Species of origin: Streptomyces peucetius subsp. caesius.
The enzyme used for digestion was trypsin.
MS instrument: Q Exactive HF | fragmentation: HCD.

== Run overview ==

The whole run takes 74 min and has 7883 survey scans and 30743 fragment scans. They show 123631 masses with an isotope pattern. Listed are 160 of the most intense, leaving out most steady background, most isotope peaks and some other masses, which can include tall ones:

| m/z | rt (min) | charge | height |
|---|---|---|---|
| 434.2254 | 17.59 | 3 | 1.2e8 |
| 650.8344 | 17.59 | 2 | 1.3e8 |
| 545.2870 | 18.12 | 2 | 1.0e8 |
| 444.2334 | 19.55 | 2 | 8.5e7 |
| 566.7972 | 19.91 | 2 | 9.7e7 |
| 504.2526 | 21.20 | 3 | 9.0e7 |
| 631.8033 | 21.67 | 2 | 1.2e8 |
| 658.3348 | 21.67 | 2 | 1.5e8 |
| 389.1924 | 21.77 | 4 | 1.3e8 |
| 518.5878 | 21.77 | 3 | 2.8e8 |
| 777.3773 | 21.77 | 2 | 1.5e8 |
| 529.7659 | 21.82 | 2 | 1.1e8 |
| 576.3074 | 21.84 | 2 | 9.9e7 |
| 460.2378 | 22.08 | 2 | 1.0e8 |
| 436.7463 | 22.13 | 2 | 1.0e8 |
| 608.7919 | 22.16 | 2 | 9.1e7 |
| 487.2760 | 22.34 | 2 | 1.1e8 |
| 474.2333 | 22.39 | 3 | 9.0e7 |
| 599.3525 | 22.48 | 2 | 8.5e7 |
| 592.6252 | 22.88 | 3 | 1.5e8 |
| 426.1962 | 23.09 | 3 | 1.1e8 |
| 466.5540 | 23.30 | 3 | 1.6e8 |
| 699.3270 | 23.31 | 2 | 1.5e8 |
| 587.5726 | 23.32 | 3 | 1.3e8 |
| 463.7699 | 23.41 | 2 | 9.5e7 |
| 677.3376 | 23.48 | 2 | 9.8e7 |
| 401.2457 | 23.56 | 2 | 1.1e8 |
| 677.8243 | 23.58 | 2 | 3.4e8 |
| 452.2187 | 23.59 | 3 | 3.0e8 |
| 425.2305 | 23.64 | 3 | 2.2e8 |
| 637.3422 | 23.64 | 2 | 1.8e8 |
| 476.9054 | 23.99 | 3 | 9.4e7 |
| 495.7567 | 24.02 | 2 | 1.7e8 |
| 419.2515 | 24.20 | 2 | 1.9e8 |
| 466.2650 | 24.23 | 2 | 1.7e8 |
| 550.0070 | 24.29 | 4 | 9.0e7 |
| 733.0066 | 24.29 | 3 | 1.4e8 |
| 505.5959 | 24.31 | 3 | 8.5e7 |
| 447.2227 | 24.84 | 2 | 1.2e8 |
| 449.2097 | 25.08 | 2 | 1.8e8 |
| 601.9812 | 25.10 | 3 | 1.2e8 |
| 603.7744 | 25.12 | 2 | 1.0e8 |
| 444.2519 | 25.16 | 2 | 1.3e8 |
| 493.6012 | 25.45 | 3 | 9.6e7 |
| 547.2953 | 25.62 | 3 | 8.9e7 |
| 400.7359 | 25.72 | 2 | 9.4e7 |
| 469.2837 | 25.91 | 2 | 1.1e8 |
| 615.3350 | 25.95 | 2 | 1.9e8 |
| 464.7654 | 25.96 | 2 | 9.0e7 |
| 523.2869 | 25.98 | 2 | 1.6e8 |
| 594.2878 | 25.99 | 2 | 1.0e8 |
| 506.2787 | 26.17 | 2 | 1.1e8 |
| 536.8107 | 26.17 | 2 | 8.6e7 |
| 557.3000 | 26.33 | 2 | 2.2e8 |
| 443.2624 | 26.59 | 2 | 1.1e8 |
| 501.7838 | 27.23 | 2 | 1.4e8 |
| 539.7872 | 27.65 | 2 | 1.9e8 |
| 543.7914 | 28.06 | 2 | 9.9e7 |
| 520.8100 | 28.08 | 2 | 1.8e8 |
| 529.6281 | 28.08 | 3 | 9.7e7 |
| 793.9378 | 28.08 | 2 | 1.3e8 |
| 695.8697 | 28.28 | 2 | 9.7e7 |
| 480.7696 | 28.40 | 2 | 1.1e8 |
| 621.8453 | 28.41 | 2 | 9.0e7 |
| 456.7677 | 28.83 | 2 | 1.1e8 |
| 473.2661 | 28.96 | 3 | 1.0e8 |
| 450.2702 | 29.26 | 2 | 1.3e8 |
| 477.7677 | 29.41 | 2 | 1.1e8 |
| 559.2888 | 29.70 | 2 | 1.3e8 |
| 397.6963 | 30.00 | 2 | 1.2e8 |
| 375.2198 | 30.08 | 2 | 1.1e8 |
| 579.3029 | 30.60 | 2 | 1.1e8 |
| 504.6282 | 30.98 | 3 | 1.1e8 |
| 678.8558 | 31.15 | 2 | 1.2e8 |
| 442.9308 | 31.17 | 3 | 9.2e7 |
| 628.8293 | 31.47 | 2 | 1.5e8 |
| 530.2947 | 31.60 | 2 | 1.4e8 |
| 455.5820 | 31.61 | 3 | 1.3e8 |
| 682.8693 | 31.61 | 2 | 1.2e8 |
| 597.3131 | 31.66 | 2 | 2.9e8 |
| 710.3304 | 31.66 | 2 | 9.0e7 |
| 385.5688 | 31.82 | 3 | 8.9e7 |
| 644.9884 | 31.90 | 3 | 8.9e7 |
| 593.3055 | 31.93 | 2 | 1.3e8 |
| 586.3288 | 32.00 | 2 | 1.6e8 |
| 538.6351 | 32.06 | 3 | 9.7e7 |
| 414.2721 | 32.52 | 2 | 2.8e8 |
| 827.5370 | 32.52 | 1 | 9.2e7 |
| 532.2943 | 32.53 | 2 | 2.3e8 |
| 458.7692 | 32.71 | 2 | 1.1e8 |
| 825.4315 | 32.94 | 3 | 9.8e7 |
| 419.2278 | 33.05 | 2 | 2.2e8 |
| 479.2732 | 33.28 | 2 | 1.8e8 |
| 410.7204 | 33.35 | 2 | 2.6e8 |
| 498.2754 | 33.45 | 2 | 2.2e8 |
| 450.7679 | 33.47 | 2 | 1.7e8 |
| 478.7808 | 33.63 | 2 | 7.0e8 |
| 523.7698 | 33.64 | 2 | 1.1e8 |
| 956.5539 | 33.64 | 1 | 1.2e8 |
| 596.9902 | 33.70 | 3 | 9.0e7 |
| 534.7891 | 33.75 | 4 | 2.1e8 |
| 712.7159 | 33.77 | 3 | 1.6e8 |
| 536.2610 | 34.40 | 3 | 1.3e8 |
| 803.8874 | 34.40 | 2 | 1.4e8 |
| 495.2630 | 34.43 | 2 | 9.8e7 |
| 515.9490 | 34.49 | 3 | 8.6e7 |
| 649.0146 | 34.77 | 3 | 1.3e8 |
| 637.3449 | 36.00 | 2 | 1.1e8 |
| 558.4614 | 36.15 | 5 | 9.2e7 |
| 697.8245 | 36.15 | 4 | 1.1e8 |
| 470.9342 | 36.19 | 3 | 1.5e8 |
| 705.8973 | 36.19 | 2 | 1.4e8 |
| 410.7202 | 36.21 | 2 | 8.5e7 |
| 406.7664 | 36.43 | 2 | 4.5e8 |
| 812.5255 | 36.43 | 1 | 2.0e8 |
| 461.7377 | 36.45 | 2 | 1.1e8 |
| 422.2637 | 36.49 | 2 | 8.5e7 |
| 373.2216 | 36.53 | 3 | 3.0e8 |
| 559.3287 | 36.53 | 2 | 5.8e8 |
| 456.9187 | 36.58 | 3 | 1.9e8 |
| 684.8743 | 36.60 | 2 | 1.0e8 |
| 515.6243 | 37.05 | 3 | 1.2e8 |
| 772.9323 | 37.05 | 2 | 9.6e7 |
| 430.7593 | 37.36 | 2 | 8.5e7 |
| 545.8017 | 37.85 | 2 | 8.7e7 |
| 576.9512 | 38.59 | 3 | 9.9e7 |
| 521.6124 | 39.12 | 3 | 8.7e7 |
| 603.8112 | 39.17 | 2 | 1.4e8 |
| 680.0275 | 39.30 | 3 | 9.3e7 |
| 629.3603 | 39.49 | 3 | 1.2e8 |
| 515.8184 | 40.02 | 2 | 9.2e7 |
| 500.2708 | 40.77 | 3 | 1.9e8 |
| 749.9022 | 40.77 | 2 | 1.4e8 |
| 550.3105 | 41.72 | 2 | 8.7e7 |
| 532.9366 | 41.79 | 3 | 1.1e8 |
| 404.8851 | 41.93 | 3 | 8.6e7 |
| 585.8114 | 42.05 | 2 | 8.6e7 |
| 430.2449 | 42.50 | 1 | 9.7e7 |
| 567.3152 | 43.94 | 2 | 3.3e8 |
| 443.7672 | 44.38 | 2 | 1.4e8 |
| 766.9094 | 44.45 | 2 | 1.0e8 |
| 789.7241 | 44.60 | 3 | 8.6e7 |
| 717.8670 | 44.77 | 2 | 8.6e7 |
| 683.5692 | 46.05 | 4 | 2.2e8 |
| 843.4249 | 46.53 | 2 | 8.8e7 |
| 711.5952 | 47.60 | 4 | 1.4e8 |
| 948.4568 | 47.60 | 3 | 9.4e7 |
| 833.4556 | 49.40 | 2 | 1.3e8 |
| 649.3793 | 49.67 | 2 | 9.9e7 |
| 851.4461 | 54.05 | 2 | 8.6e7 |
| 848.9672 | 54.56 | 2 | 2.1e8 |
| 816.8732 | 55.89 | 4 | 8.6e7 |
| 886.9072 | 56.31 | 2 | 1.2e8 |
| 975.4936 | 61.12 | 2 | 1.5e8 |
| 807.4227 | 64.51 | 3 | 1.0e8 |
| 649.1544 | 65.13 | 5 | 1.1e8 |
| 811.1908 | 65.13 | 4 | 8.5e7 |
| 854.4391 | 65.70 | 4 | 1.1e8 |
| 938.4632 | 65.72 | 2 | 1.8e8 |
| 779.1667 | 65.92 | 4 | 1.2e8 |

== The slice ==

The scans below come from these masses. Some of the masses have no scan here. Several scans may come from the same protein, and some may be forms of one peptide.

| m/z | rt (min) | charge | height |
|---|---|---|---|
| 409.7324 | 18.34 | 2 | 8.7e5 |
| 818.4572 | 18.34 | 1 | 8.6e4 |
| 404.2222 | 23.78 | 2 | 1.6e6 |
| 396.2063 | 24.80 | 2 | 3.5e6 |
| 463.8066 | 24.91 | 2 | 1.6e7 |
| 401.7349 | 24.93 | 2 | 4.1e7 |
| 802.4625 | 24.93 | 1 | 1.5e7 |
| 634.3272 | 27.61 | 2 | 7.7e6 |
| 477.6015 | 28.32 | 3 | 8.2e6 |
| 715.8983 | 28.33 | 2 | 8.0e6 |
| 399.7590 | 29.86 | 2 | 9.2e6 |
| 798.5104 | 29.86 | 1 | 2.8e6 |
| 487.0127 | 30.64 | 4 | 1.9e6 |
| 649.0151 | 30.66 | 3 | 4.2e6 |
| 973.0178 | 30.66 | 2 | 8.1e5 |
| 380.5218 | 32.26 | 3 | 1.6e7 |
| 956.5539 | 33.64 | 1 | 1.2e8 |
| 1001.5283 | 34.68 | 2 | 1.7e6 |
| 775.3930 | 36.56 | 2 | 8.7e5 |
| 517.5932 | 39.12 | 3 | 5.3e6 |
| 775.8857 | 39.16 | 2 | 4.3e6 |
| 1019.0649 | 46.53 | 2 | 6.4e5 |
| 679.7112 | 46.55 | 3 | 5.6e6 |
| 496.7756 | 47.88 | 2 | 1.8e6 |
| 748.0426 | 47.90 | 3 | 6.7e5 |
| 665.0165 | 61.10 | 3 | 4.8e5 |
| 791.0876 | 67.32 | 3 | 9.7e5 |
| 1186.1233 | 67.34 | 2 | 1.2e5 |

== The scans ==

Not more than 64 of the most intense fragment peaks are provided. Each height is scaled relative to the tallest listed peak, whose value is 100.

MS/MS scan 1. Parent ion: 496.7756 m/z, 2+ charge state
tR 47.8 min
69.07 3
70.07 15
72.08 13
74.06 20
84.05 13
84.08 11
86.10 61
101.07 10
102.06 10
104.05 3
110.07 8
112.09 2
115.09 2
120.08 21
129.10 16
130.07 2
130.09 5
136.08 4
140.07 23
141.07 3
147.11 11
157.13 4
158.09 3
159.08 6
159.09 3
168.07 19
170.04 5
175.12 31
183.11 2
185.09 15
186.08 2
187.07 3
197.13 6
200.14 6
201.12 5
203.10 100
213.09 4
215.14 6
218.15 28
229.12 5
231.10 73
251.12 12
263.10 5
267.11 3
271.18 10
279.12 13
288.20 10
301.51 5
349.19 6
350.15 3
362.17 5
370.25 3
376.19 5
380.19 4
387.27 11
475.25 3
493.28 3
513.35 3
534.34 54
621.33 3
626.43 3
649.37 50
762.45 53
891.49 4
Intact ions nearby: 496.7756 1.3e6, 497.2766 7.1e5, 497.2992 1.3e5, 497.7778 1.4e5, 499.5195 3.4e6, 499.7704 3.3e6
Annotated peaks: 175.12 is y1 | 288.20 is y2 | 387.27 is y3 | 534.34 is y4 | 649.37 is y5 | 762.45 is y6 | 891.49 is y7 | 231.10 is b2 | 158.09 is y1-NH3 | 271.18 is y2-NH3 | 370.25 is y3-NH3 | 213.09 is b2-H2O | 74.06 is a1 | 203.10 is a2 | 201.12 is internal ID-CO | 229.12 is internal ID | 263.10 is internal DF | 362.17 is internal DFV | 376.19 is internal IDF | 475.25 is internal IDFV | 72.08 is imm(V) | 84.05 is imm(E-H2O) | 86.10 is imm(L/I) | 102.06 is imm(E) | 112.09 is imm(R-NH3) | 120.08 is imm(F)
Potential peptides: {"TEIDFVIR": "secure"}
From: Aldehyde dehydrogenase (OGH68_33945, A0ABY6IJB9)
Likely also present: HEILQLELLRPK/3 at m/z 496.97, with 147.11 is y1 | 267.11 is b2 | 380.19 is b3 | 493.28 is b4 | 513.35 is y4 | 621.33 is b5

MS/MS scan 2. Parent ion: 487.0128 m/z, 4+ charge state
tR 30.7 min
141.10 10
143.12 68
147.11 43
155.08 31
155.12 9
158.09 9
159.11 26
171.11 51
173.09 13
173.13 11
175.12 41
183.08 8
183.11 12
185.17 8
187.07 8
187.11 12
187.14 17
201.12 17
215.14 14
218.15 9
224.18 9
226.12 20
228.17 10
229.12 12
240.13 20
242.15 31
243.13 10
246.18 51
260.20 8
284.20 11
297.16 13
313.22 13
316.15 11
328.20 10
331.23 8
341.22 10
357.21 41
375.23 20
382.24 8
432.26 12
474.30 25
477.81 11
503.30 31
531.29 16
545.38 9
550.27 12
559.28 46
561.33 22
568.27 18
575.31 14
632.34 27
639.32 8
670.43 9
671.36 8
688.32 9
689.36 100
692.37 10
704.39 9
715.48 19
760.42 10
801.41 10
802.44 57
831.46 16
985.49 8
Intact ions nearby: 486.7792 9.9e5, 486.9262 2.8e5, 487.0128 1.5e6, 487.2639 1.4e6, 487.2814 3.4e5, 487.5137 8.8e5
Annotated peaks: 147.11 is y1 | 246.18 is y2 | 375.23 is y3 | 474.30 is y4 | 561.33 is y5 | 760.42 is y8 | 831.46 is y9 | 228.17 is y2-H2O | 357.21 is y3-H2O | 183.08 is b2-H2O | 568.27 is b6-H2O | 639.32 is b7-H2O | 173.09 is a2 | 313.22 is internal LKA | 316.15 is internal SVE | 328.20 is internal KAAG
Potential peptides: {"EAADKAAESLKAAGASVEVK": "probable"}
From: Large ribosomal subunit protein bL12 (rplL, A0ABY6I9Y2)

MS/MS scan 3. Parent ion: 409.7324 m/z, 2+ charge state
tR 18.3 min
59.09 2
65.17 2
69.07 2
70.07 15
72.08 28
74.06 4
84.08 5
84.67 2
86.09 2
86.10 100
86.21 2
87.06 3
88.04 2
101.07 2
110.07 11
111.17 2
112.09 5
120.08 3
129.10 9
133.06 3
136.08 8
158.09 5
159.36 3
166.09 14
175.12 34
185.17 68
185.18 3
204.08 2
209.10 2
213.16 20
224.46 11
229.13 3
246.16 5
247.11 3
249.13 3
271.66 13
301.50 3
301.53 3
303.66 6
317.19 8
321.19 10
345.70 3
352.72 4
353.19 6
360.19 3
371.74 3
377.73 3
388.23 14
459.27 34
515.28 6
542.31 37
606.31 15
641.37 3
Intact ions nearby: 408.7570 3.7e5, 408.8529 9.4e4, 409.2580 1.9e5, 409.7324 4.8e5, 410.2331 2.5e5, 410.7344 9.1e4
Annotated peaks: 175.12 is y1 | 246.16 is y2 | 317.19 is y3 | 388.23 is y4 | 459.27 is y5 | 606.31 is y6 | 303.66 is y6++ | 353.19 is y7++ | 213.16 is b2 | 360.19 is b3 | 158.09 is y1-NH3 | 229.13 is y2-NH3 | 542.31 is y6-CH4SO | 271.66 is y6-CH4SO++ | 641.37 is y7-CH4SO | 321.19 is y7-CH4SO++ | 185.17 is a2 | 377.73 is prec-CH4SO++ | 247.11 is internal VM(ox) | 72.08 is imm(V) | 86.10 is imm(L/I) | 112.09 is imm(R-NH3)
Potential peptides: {"IVM(ox)AAAAR": "secure"}
From: Aldehyde dehydrogenase (OGH68_33945, A0ABY6IJB9)

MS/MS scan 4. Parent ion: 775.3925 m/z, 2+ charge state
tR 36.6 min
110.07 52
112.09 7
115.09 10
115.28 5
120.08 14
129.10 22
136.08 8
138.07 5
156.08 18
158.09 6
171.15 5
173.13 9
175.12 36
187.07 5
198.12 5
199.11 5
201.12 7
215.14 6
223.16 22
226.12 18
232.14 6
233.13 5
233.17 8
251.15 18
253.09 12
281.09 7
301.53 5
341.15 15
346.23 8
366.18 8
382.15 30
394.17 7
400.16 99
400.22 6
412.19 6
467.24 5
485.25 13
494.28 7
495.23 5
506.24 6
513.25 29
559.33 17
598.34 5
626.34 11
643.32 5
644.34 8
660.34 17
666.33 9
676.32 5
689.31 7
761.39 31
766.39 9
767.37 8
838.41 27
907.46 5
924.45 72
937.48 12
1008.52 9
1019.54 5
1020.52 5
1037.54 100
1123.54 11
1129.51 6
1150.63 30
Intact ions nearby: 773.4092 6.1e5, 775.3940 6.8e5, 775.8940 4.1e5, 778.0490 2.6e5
Annotated peaks: 175.12 is y1 | 232.14 is y2 | 660.34 is y7 | 761.39 is y8 | 924.45 is y9 | 1037.54 is y10 | 1150.63 is y11 | 644.34 is y12++ | 400.16 is b3 | 513.25 is b4 | 626.34 is b5 | 158.09 is y1-NH3 | 643.32 is y7-NH3 | 1019.54 is y10-H2O | 1020.52 is y10-NH3 | 382.15 is b3-H2O | 495.23 is b4-H2O | 485.25 is a4 | 766.39 is prec-H2O++ | 173.13 is internal TV-CO | 201.12 is internal TV | 223.16 is internal HI-CO | 251.15 is internal HI | 253.09 is internal DH | 366.18 is internal DHI | 110.07 is imm(H) | 112.09 is imm(R-NH3) | 120.08 is imm(F) | 136.08 is imm(Y)
Potential peptides: {"FDHILYTGNGTVGR": "secure"}
From: Aldehyde dehydrogenase (OGH68_33945, A0ABY6IJB9)

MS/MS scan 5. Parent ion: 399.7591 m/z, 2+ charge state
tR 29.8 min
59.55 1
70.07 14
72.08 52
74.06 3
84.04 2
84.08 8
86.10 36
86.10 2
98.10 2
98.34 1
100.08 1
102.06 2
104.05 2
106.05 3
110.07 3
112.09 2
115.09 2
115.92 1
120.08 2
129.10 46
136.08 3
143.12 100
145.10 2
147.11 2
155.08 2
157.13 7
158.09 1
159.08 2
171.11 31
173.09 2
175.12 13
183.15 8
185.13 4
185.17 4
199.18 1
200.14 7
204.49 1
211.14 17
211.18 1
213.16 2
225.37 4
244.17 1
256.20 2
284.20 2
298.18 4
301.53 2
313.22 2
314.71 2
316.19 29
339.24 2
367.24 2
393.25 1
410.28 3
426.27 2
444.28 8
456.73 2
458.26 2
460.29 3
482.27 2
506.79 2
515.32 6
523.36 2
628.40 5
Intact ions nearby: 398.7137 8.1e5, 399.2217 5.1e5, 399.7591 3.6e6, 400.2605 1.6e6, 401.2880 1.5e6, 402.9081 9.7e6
Annotated peaks: 106.05 is y1 | 316.19 is y3 | 444.28 is y4 | 515.32 is y5 | 628.40 is y6 | 314.71 is y6++ | 171.11 is b2 | 284.20 is b3 | 298.18 is y3-H2O | 426.27 is y4-H2O | 143.12 is a2 | 256.20 is a3 | 157.13 is internal LA-CO | 183.15 is internal PL-CO | 185.13 is internal LA | 185.17 is internal VL-CO | 200.14 is internal AK | 211.14 is internal PL | 213.16 is internal VL | 313.22 is internal LAK | 339.24 is internal KPL | 410.28 is internal LAKP | 70.07 is imm(P) | 72.08 is imm(V) | 84.08 is imm(K-NH3) | 86.10 is imm(L/I)
Potential peptides: {"AVLAKPLS": "probable"}
From: Aldehyde dehydrogenase (OGH68_33945, A0ABY6IJB9)

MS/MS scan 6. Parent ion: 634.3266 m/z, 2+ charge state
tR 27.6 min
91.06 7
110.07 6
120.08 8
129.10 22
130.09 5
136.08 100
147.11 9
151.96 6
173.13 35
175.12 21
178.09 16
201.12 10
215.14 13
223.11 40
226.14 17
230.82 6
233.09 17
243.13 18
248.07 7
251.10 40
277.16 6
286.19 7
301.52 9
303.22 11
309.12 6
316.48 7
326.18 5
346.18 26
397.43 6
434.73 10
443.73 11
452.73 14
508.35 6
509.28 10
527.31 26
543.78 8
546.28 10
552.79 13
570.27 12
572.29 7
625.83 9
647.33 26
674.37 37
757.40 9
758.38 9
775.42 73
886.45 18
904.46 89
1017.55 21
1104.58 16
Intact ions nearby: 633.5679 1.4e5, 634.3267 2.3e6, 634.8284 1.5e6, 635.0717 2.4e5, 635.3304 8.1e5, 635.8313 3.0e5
Annotated peaks: 147.11 is y1 | 303.22 is y2 | 527.31 is y4 | 674.37 is y5 | 775.42 is y6 | 904.46 is y7 | 452.73 is y7++ | 1017.55 is y8 | 509.28 is y8++ | 1104.58 is y9 | 552.79 is y9++ | 251.10 is b2 | 129.10 is y1-H2O | 130.09 is y1-NH3 | 286.19 is y2-NH3 | 757.40 is y6-H2O | 886.45 is y7-H2O | 443.73 is y7-H2O++ | 543.78 is y9-H2O++ | 233.09 is b2-H2O | 346.18 is b3-H2O | 223.11 is a2 | 173.13 is internal SL-CO | 201.12 is internal SL | 215.14 is internal LE-CO | 243.13 is internal LE | 110.07 is imm(H) | 120.08 is imm(F) | 136.08 is imm(Y)
Potential peptides: {"YSLETFSHRK": "uncertain", "YSIETFSHRK": "uncertain"}
Leucine and isoleucine cannot be told apart here.
From: Aldehyde dehydrogenase (OGH68_33945, A0ABY6IJB9)

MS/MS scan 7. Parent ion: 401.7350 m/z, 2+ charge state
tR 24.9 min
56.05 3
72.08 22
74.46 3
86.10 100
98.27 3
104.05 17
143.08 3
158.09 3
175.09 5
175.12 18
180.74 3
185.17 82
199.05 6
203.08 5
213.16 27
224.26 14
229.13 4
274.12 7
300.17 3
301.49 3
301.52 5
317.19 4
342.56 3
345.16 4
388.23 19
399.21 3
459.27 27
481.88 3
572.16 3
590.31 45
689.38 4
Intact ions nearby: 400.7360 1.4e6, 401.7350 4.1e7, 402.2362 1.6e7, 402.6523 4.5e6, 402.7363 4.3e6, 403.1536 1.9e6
Against scan 3, the neutral mass is about 15.99 Da lighter. Shared peaks include scan 3's b2, y1, y3, y4 and y5. Shifted by that mass: scan 3's y6 to 590.31.
Annotated peaks: 175.12 is y1 | 317.19 is y3 | 388.23 is y4 | 459.27 is y5 | 590.31 is y6 | 689.38 is y7 | 213.16 is b2 | 158.09 is y1-NH3 | 229.13 is y2-NH3 | 300.17 is y3-NH3 | 185.17 is a2 | 143.08 is internal AA | 175.09 is internal MA-CO | 203.08 is internal MA | 274.12 is internal MAA | 72.08 is imm(V) | 86.10 is imm(L/I) | 104.05 is imm(M)
Potential peptides: {"IVMAAAAR": "secure"}
From: Aldehyde dehydrogenase (OGH68_33945, A0ABY6IJB9)

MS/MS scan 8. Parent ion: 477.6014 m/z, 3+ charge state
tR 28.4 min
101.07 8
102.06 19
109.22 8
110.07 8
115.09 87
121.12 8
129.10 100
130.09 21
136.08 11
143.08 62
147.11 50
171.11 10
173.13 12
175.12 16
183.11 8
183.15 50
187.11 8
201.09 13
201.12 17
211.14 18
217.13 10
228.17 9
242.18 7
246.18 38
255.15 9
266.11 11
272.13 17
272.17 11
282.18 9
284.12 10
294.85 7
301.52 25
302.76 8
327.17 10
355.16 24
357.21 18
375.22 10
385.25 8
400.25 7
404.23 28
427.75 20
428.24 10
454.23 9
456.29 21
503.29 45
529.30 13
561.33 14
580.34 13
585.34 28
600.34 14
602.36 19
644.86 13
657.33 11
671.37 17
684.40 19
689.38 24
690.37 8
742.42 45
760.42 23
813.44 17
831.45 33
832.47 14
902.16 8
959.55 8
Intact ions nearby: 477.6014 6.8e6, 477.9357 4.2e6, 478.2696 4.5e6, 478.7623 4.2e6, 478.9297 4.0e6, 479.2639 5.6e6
Against scan 2, this peptide measures about 514.24 Da lighter. Shared peaks include that scan's y1, y2, y3, y5, y8 and y9.
Annotated peaks: 147.11 is y1 | 246.18 is y2 | 375.22 is y3 | 561.33 is y5 | 689.38 is y7 | 760.42 is y8 | 831.45 is y9 | 959.55 is y10 | 580.34 is y12++ | 644.86 is y13++ | 143.08 is b2 | 272.13 is b3 | 600.34 is b6 | 671.37 is b7 | 742.42 is b8 | 129.10 is y1-H2O | 130.09 is y1-NH3 | 228.17 is y2-H2O | 357.21 is y3-H2O | 456.29 is y4-H2O | 813.44 is y9-H2O | 454.23 is b5-H2O | 115.09 is a2 | 173.13 is internal SL-CO | 183.11 is internal SL-H2O | 187.11 is internal SV | 201.09 is internal AE | 201.12 is internal SL | 242.18 is internal LK | 102.06 is imm(E)
Potential peptides: {"AAESLKAAGASVEVK": "secure"}
From: Large ribosomal subunit protein bL12 (rplL, A0ABY6I9Y2)

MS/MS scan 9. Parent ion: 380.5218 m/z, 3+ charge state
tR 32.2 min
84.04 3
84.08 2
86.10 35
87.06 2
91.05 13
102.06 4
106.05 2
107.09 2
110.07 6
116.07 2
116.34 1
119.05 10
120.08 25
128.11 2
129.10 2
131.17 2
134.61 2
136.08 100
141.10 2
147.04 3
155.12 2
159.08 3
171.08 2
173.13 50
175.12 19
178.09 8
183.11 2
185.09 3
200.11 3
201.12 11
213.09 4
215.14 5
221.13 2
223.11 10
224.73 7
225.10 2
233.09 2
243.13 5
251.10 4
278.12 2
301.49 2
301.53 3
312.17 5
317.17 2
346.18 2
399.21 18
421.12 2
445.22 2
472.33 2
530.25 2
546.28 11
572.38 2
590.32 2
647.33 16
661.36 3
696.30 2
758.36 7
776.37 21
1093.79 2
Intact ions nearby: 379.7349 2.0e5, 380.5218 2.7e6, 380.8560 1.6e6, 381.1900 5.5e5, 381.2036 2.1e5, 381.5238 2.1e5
Annotated peaks: 175.12 is y1 | 312.17 is y2 | 399.21 is y3 | 200.11 is y3++ | 546.28 is y4 | 647.33 is y5 | 776.37 is y6 | 251.10 is b2 | 758.36 is y6-H2O | 233.09 is b2-H2O | 346.18 is b3-H2O | 223.11 is a2 | 173.13 is internal SL-CO | 183.11 is internal SL-H2O | 201.12 is internal SL | 215.14 is internal LE-CO | 225.10 is internal SH | 243.13 is internal LE | 84.04 is imm(E-H2O) | 86.10 is imm(L/I) | 102.06 is imm(E) | 110.07 is imm(H) | 120.08 is imm(F) | 136.08 is imm(Y)
Potential peptides: {"YSLETFSHR": "uncertain", "YSIETFSHR": "uncertain"}
Leucine and isoleucine cannot be told apart here.
From: Aldehyde dehydrogenase (OGH68_33945, A0ABY6IJB9)

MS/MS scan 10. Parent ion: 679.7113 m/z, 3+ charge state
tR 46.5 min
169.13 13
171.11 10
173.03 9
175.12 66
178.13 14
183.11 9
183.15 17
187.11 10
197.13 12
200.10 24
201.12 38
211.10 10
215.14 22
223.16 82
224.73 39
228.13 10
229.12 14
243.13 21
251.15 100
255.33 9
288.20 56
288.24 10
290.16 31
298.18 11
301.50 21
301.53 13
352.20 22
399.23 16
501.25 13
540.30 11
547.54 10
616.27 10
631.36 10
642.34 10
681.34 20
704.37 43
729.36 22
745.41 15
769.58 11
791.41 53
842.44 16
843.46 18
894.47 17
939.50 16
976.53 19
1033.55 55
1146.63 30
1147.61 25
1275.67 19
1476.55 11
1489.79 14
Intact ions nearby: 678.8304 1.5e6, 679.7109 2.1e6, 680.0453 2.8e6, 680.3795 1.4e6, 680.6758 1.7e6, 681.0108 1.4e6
Annotated peaks: 175.12 is y1 | 704.37 is y6 | 791.41 is y7 | 976.53 is y9 | 1033.55 is y10 | 1146.63 is y11 | 1275.67 is y12 | 1489.79 is y14 | 745.41 is y14++ | 843.46 is y16++ | 251.15 is b2 | 352.20 is b3 | 631.36 is b6-H2O | 223.16 is a2 | 169.13 is internal PV-CO | 171.11 is internal LG | 183.11 is internal VT-H2O | 197.13 is internal PV | 201.12 is internal VT | 215.14 is internal LT | 228.13 is internal LGG | 298.18 is internal TPV | 399.23 is internal TPVT | 540.30 is internal PVTLE
Potential peptides: {"HLTPVTLELGGKSPAFVDR": "secure"}
From: Aldehyde dehydrogenase (OGH68_33945, A0ABY6IJB9)
Likely also present: LEVYHTQTEPIIDYYR/3 at m/z 680.68, with 243.13 is b2 | 501.25 is y3 | 729.36 is y5 | 842.44 is y6 | 939.50 is y7

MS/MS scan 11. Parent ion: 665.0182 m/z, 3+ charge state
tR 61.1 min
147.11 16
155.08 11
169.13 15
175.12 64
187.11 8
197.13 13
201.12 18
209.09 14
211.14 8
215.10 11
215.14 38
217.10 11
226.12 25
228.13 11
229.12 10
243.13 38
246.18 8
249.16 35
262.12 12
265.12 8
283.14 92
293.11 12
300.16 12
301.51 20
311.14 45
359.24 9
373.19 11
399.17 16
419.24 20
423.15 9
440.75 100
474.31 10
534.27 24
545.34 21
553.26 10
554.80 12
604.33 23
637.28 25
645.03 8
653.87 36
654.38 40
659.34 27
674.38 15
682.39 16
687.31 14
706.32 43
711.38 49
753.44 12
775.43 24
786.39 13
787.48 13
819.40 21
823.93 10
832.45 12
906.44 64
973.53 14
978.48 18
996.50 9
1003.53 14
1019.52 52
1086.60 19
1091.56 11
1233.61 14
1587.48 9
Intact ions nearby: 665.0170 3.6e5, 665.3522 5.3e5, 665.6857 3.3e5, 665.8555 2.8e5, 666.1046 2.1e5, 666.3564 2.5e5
Annotated peaks: 175.12 is y1 | 440.75 is y6++ | 554.80 is y8++ | 604.33 is y9++ | 653.87 is y10++ | 711.38 is y11++ | 775.43 is y12++ | 832.45 is y13++ | 687.31 is b6 | 637.28 is y4-NH3 | 978.48 is y7-NH3 | 1091.56 is y8-NH3 | 155.08 is a2 | 659.34 is prec-NH3+++
Potential peptides: {"(pyro)-QAFNKDVVIDLIC(cam)YRR": "secure"}
Likely also present: FYLSLGDDLMR/2 at m/z 665.33, with 311.14 is b2 | 419.24 is y3 | 534.27 is y4 | 706.32 is y6 | 906.44 is y8 | 1019.52 is y9

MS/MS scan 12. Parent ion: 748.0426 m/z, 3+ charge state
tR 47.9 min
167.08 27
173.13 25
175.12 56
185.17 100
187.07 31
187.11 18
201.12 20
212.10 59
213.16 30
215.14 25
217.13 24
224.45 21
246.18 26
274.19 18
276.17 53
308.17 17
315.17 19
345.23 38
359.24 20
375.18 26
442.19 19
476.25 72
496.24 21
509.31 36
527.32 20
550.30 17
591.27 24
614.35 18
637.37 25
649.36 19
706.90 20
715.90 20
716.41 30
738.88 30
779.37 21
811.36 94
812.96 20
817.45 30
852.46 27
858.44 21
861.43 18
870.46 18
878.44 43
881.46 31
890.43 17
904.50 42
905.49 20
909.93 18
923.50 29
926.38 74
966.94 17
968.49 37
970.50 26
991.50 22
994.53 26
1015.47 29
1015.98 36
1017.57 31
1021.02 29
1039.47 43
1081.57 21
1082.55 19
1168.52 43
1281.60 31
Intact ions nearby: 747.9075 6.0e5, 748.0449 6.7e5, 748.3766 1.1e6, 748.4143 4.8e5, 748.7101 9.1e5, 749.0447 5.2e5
Annotated peaks: 175.12 is y1 | 276.17 is y2 | 476.25 is y4 | 591.27 is y5 | 811.36 is y7 | 926.38 is y8 | 1039.47 is y9 | 1168.52 is y10 | 1281.60 is y11 | 909.93 is y16++ | 966.94 is y17++ | 1015.47 is y18++ | 213.16 is b2 | 185.17 is a2 | 308.17 is internal LGH | 442.19 is internal PNTE
Potential peptides: {"LVPNTELGHLELN(deam)GYDAETR": "secure"}

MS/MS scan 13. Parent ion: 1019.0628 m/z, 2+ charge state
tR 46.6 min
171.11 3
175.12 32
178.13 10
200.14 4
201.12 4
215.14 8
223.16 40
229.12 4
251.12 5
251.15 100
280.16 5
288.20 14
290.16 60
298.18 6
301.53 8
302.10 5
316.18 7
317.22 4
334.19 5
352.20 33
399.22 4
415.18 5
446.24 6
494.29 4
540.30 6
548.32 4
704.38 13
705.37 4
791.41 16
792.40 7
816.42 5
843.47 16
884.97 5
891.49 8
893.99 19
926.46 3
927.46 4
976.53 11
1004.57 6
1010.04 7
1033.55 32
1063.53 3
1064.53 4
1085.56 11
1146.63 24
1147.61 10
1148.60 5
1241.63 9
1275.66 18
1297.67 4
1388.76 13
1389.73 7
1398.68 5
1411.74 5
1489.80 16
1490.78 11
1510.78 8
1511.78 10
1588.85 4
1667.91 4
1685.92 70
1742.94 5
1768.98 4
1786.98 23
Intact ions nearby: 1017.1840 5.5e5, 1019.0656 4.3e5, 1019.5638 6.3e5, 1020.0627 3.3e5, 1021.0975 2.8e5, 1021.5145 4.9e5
Same neutral mass as scan 10, in a different charge state and at about the same time. The peaks in common include scan 10's y6, y7, y9, y10, y11, y12, y14 and y16++.
Annotated peaks: 175.12 is y1 | 704.38 is y6 | 791.41 is y7 | 976.53 is y9 | 1033.55 is y10 | 1146.63 is y11 | 1275.66 is y12 | 1388.76 is y13 | 1489.80 is y14 | 1588.85 is y15 | 1685.92 is y16 | 843.47 is y16++ | 1786.98 is y17 | 893.99 is y17++ | 251.15 is b2 | 352.20 is b3 | 548.32 is b5 | 891.49 is b8 | 1004.57 is b9 | 1667.91 is y16-H2O | 1768.98 is y17-H2O | 884.97 is y17-H2O++ | 334.19 is b3-H2O | 223.16 is a2 | 1010.04 is prec-H2O++ | 171.11 is internal LG | 201.12 is internal VT | 215.14 is internal LT | 280.16 is internal TPV-H2O | 298.18 is internal TPV | 399.22 is internal TPVT | 540.30 is internal PVTLE
Potential peptides: {"HLTPVTLELGGKSPAFVDR": "secure"}
From: Aldehyde dehydrogenase (OGH68_33945, A0ABY6IJB9)

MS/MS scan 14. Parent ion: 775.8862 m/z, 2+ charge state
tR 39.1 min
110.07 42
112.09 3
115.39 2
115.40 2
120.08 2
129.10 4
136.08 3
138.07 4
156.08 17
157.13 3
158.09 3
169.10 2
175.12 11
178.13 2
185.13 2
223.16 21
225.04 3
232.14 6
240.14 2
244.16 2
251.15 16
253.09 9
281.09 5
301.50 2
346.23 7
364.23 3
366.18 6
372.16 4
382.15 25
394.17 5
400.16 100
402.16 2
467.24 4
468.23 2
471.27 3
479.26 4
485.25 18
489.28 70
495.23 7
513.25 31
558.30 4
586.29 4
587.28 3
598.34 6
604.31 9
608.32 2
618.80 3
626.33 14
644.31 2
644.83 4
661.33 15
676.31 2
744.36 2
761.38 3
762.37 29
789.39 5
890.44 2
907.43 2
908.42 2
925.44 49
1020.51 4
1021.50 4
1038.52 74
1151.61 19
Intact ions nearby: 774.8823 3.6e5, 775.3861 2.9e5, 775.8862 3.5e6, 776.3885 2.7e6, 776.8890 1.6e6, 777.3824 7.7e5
Against scan 4, this peptide measures about 0.99 Da heavier. Shared peaks include that scan's b3, b4, b5, y1 and y2. Moved by the same mass: that scan's y7 to 661.33, y8 to 762.37, y9 to 925.44, y10 to 1038.52, y11 to 1151.61.
Annotated peaks: 175.12 is y1 | 232.14 is y2 | 489.28 is y5 | 604.31 is y6 | 661.33 is y7 | 762.37 is y8 | 925.44 is y9 | 1038.52 is y10 | 1151.61 is y11 | 644.83 is y12++ | 400.16 is b3 | 513.25 is b4 | 626.33 is b5 | 789.39 is b6 | 890.44 is b7 | 158.09 is y1-NH3 | 471.27 is y5-H2O | 586.29 is y6-H2O | 587.28 is y6-NH3 | 744.36 is y8-H2O | 907.43 is y9-H2O | 908.42 is y9-NH3 | 1020.51 is y10-H2O | 1021.50 is y10-NH3 | 382.15 is b3-H2O | 495.23 is b4-H2O | 608.32 is b5-H2O | 372.16 is a3 | 485.25 is a4 | 598.34 is a5 | 223.16 is internal HI-CO | 251.15 is internal HI | 253.09 is internal DH | 364.23 is internal HIL | 366.18 is internal DHI | 479.26 is internal DHIL | 110.07 is imm(H) | 112.09 is imm(R-NH3) | 120.08 is imm(F) | 136.08 is imm(Y)
Potential peptides: {"FDHILYTGN(deam)GTVGR": "secure"}
From: Aldehyde dehydrogenase (OGH68_33945, A0ABY6IJB9)

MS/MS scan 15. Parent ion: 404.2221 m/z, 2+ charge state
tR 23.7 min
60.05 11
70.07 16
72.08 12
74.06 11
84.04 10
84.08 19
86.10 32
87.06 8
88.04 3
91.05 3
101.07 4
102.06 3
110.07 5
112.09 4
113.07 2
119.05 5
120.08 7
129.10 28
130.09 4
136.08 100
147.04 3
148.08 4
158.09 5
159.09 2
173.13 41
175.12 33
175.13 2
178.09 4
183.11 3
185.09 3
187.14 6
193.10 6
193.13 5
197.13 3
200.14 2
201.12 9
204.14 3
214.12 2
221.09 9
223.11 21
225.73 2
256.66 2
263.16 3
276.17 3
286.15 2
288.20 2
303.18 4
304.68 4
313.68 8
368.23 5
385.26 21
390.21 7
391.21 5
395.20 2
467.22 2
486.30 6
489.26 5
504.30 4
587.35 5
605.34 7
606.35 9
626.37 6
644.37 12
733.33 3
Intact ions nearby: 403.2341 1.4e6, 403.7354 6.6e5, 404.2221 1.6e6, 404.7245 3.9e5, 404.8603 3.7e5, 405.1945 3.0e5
Annotated peaks: 175.12 is y1 | 288.20 is y2 | 385.26 is y3 | 486.30 is y4 | 587.35 is y5 | 644.37 is y6 | 221.09 is b2 | 158.09 is y1-NH3 | 368.23 is y3-NH3 | 626.37 is y6-H2O | 313.68 is y6-H2O++ | 193.10 is a2 | 70.07 is imm(P) | 74.06 is imm(T) | 86.10 is imm(L/I) | 112.09 is imm(R-NH3) | 136.08 is imm(Y)
Potential peptides: {"YGTTPLR": "secure"}

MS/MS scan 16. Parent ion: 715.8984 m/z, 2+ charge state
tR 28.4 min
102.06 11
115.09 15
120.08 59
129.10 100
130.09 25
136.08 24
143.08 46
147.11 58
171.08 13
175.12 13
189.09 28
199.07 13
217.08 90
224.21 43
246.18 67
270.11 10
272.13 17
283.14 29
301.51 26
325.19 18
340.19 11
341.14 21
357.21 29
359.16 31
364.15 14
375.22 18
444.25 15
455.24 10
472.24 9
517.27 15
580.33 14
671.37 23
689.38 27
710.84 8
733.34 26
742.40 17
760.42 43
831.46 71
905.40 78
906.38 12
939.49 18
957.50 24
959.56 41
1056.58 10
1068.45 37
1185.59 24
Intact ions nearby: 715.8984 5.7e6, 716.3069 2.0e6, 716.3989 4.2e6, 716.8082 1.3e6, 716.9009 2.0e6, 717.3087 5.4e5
Same neutral mass as scan 8, at another charge and at about the same time. Shared peaks include that scan's y1, y2, y3, y7, y8, y9, y10 and y12++.
Annotated peaks: 147.11 is y1 | 246.18 is y2 | 375.22 is y3 | 689.38 is y7 | 760.42 is y8 | 831.46 is y9 | 959.56 is y10 | 580.33 is y12++ | 143.08 is b2 | 272.13 is b3 | 359.16 is b4 | 472.24 is b5 | 671.37 is b7 | 742.40 is b8 | 957.50 is b11 | 1056.58 is b12 | 1185.59 is b13 | 129.10 is y1-H2O | 130.09 is y1-NH3 | 357.21 is y3-H2O | 341.14 is b4-H2O | 939.49 is b11-H2O | 115.09 is a2 | 444.25 is a5 | 189.09 is internal ES-CO | 199.07 is internal ES-H2O | 217.08 is internal ES | 102.06 is imm(E)
Potential peptides: {"AAESLKAAGASVEVK": "secure"}
From: Large ribosomal subunit protein bL12 (rplL, A0ABY6I9Y2)

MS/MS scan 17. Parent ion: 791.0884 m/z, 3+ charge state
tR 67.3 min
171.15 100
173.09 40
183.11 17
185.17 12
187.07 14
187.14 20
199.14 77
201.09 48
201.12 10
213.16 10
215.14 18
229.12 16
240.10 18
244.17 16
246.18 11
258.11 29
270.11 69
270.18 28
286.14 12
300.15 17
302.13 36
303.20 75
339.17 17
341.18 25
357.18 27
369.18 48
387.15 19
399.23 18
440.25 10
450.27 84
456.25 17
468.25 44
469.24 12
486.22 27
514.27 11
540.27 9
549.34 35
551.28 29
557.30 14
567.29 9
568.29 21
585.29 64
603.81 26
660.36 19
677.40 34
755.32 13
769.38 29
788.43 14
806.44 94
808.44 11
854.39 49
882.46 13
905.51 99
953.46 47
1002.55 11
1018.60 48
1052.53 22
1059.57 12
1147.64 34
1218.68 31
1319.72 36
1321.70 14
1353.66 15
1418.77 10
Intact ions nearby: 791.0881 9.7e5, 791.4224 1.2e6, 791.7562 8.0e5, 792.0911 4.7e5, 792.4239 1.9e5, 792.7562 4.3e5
Annotated peaks: 246.18 is y2 | 303.20 is y3 | 450.27 is y4 | 549.34 is y5 | 677.40 is y6 | 806.44 is y7 | 905.51 is y8 | 1018.60 is y9 | 1147.64 is y10 | 1218.68 is y11 | 1319.72 is y12 | 660.36 is y12++ | 199.14 is b2 | 270.18 is b3 | 399.23 is b4 | 456.25 is b5 | 585.29 is b6 | 854.39 is b9 | 953.46 is b10 | 1052.53 is b11 | 1353.66 is b14 | 788.43 is y7-H2O | 808.44 is y15-NH3++ | 171.15 is a2 | 557.30 is a6 | 173.09 is internal TA | 183.11 is internal VT-H2O | 185.17 is internal LV-CO | 187.07 is internal EG | 201.09 is internal AE | 201.12 is internal VT | 213.16 is internal LV | 229.12 is internal VE | 240.10 is internal EQ-H2O | 258.11 is internal EQ | 270.11 is internal PGD | 300.15 is internal VAE | 302.13 is internal TAE | 339.17 is internal VEQ-H2O | 357.18 is internal VEQ | 369.18 is internal PGDV | 468.25 is internal PGDVV
Potential peptides: {"VVAEGEPGDVVTAELVEQVFGVK": "secure"}

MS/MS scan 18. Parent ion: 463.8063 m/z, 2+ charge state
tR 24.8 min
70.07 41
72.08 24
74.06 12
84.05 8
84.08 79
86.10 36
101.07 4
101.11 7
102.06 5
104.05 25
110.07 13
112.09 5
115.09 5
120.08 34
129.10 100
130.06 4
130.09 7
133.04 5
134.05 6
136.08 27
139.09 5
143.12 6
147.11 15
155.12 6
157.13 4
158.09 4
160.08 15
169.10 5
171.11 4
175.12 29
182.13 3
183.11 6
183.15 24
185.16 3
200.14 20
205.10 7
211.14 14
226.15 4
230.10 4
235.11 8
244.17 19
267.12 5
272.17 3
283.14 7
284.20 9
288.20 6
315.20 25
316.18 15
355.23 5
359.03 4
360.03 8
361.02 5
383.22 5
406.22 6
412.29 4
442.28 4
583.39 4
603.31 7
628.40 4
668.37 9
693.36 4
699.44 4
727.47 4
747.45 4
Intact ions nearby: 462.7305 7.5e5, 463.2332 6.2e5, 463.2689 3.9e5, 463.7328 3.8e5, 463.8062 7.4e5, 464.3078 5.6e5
Against scan 5, this peptide measures about 128.09 Da heavier. Recurring here: scan 5's y3 and y6. Shifted by that mass: scan 5's b3 to 412.29 (b4 here).
Annotated peaks: 316.18 is y3 | 628.40 is y6 | 727.47 is y7 | 200.14 is b2 | 412.29 is b4 | 355.23 is y7-H2O++ | 182.13 is b2-H2O | 183.11 is b2-NH3 | 101.11 is a1 | 284.20 is internal AVL | 70.07 is imm(P) | 72.08 is imm(V) | 84.08 is imm(K-NH3) | 86.10 is imm(L/I)
Potential peptides: {"KAVLAKPLS": "favoured"}
From: Aldehyde dehydrogenase (OGH68_33945, A0ABY6IJB9), if the peptide is right

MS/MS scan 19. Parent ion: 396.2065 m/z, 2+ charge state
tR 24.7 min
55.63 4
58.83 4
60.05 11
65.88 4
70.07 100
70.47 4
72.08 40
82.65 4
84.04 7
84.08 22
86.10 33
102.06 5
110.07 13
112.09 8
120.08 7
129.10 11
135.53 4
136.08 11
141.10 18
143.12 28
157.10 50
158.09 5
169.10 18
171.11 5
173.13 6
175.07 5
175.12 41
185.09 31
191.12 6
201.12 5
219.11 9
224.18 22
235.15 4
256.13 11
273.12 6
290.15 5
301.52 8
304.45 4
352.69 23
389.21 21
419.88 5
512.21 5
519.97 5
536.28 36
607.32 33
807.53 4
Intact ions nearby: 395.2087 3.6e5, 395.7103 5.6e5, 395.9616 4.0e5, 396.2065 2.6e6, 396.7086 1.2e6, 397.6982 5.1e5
Annotated peaks: 175.12 is y1 | 290.15 is y2 | 389.21 is y3 | 536.28 is y4 | 607.32 is y5 | 352.69 is y6++ | 185.09 is b2 | 256.13 is b3 | 158.09 is y1-NH3 | 273.12 is y2-NH3 | 60.05 is a1 | 157.10 is a2 | 141.10 is internal PA-CO | 169.10 is internal PA | 191.12 is internal AF-CO | 219.11 is internal AF | 70.07 is imm(P) | 72.08 is imm(V) | 112.09 is imm(R-NH3) | 120.08 is imm(F)
Potential peptides: {"SPAFVDR": "secure"}
From: Aldehyde dehydrogenase (OGH68_33945, A0ABY6IJB9)

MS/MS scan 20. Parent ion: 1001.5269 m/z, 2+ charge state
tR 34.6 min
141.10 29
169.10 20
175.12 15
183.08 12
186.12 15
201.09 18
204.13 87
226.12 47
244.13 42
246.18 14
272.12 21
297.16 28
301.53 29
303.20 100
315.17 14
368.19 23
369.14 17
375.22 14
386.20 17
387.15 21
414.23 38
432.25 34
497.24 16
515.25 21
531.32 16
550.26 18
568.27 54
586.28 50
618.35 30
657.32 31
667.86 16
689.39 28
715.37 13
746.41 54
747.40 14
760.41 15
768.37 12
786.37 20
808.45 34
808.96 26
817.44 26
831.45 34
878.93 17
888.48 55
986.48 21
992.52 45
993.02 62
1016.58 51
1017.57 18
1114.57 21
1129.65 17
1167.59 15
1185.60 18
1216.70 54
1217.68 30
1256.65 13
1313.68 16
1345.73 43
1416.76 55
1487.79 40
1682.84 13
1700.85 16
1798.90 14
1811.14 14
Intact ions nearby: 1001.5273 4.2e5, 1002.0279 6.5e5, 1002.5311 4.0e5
Against scan 2, the neutral mass is about 57.02 Da heavier. Shifted by that mass: that scan's y1 to 204.13, y2 to 303.20, y3 to 432.25, y4 to 531.32, y5 to 618.35.
Annotated peaks: 204.13 is y1 | 303.20 is y2 | 432.25 is y3 | 531.32 is y4 | 618.35 is y5 | 689.39 is y6 | 746.41 is y7 | 817.44 is y8 | 888.48 is y9 | 1016.58 is y10 | 1129.65 is y11 | 1216.70 is y12 | 1345.73 is y13 | 1416.76 is y14 | 1487.79 is y15 | 808.45 is y16++ | 201.09 is b2 | 272.12 is b3 | 387.15 is b4 | 515.25 is b5 | 586.28 is b6 | 657.32 is b7 | 786.37 is b8 | 986.48 is b10 | 1114.57 is b11 | 1185.60 is b12 | 1256.65 is b13 | 1313.68 is b14 | 1798.90 is b19 | 186.12 is y1-H2O | 414.23 is y3-H2O | 183.08 is b2-H2O | 369.14 is b4-H2O | 497.24 is b5-H2O | 568.27 is b6-H2O | 768.37 is b8-H2O | 1167.59 is b12-H2O | 1682.84 is b18-NH3 | 244.13 is a3 | 992.52 is prec-H2O++ | 993.02 is prec-NH3++ | 315.17 is internal ADK | 386.20 is internal AADK
Potential peptides: {"EAADKAAESLKAAGASVEVK(cam)": "favoured"}
From: Large ribosomal subunit protein bL12 (rplL, A0ABY6I9Y2), if the peptide is right

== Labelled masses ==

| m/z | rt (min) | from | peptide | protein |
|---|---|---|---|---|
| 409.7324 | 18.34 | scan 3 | IVM(ox)AAAAR | Aldehyde dehydrogenase (A0ABY6IJB9) |
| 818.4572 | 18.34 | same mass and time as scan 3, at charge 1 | IVM(ox)AAAAR | Aldehyde dehydrogenase (A0ABY6IJB9) |
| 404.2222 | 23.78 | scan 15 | YGTTPLR | - |
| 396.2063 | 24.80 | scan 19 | SPAFVDR | Aldehyde dehydrogenase (A0ABY6IJB9) |
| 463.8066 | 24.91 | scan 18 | KAVLAKPLS (uncertain) | Aldehyde dehydrogenase (A0ABY6IJB9), if the peptide is right |
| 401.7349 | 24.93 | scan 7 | IVMAAAAR | Aldehyde dehydrogenase (A0ABY6IJB9) |
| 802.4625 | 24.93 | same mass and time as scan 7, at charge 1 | IVMAAAAR | Aldehyde dehydrogenase (A0ABY6IJB9) |
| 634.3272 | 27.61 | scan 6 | YSLETFSHRK (I or L uncertain) | Aldehyde dehydrogenase (A0ABY6IJB9) |
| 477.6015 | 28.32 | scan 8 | AAESLKAAGASVEVK | rplL |
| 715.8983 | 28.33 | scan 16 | AAESLKAAGASVEVK | rplL |
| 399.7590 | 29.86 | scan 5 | AVLAKPLS | Aldehyde dehydrogenase (A0ABY6IJB9) |
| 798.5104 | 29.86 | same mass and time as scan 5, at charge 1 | AVLAKPLS | Aldehyde dehydrogenase (A0ABY6IJB9) |
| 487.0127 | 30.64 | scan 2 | EAADKAAESLKAAGASVEVK | rplL |
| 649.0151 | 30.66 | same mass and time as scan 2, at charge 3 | EAADKAAESLKAAGASVEVK | rplL |
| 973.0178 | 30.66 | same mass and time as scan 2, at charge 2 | EAADKAAESLKAAGASVEVK | rplL |
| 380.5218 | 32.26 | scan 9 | YSLETFSHR (I or L uncertain) | Aldehyde dehydrogenase (A0ABY6IJB9) |
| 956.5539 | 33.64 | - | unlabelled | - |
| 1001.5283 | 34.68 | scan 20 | EAADKAAESLKAAGASVEVK(cam) (uncertain) | rplL, if the peptide is right |
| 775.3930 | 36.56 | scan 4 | FDHILYTGNGTVGR | Aldehyde dehydrogenase (A0ABY6IJB9) |
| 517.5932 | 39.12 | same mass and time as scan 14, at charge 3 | FDHILYTGN(deam)GTVGR | Aldehyde dehydrogenase (A0ABY6IJB9) |
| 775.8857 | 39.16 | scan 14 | FDHILYTGN(deam)GTVGR | Aldehyde dehydrogenase (A0ABY6IJB9) |
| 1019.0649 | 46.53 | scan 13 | HLTPVTLELGGKSPAFVDR | Aldehyde dehydrogenase (A0ABY6IJB9) |
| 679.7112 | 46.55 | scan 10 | HLTPVTLELGGKSPAFVDR | Aldehyde dehydrogenase (A0ABY6IJB9) |
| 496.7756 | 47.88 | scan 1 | TEIDFVIR | Aldehyde dehydrogenase (A0ABY6IJB9) |
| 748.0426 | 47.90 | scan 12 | LVPNTELGHLELN(deam)GYDAETR | - |
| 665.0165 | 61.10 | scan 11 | (pyro)-QAFNKDVVIDLIC(cam)YRR | - |
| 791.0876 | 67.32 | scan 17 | VVAEGEPGDVVTAELVEQVFGVK | - |
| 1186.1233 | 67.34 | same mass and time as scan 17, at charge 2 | VVAEGEPGDVVTAELVEQVFGVK | - |

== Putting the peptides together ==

- Scans 1, 3, 4, 5, 6, 7, 9, 10, 13, 14 and 19: 8 peptides of Aldehyde dehydrogenase (OGH68_33945, A0ABY6IJB9). These scans cover residues 67-74, 186-226 and 422-439 of its 439 residues. Scan 18 may belong here too.
- Scans 2, 8 and 16: 2 peptides of Large ribosomal subunit protein bL12 (rplL, A0ABY6I9Y2). These scans cover residues 108-127 of its 127 residues. Scan 20 may belong here too.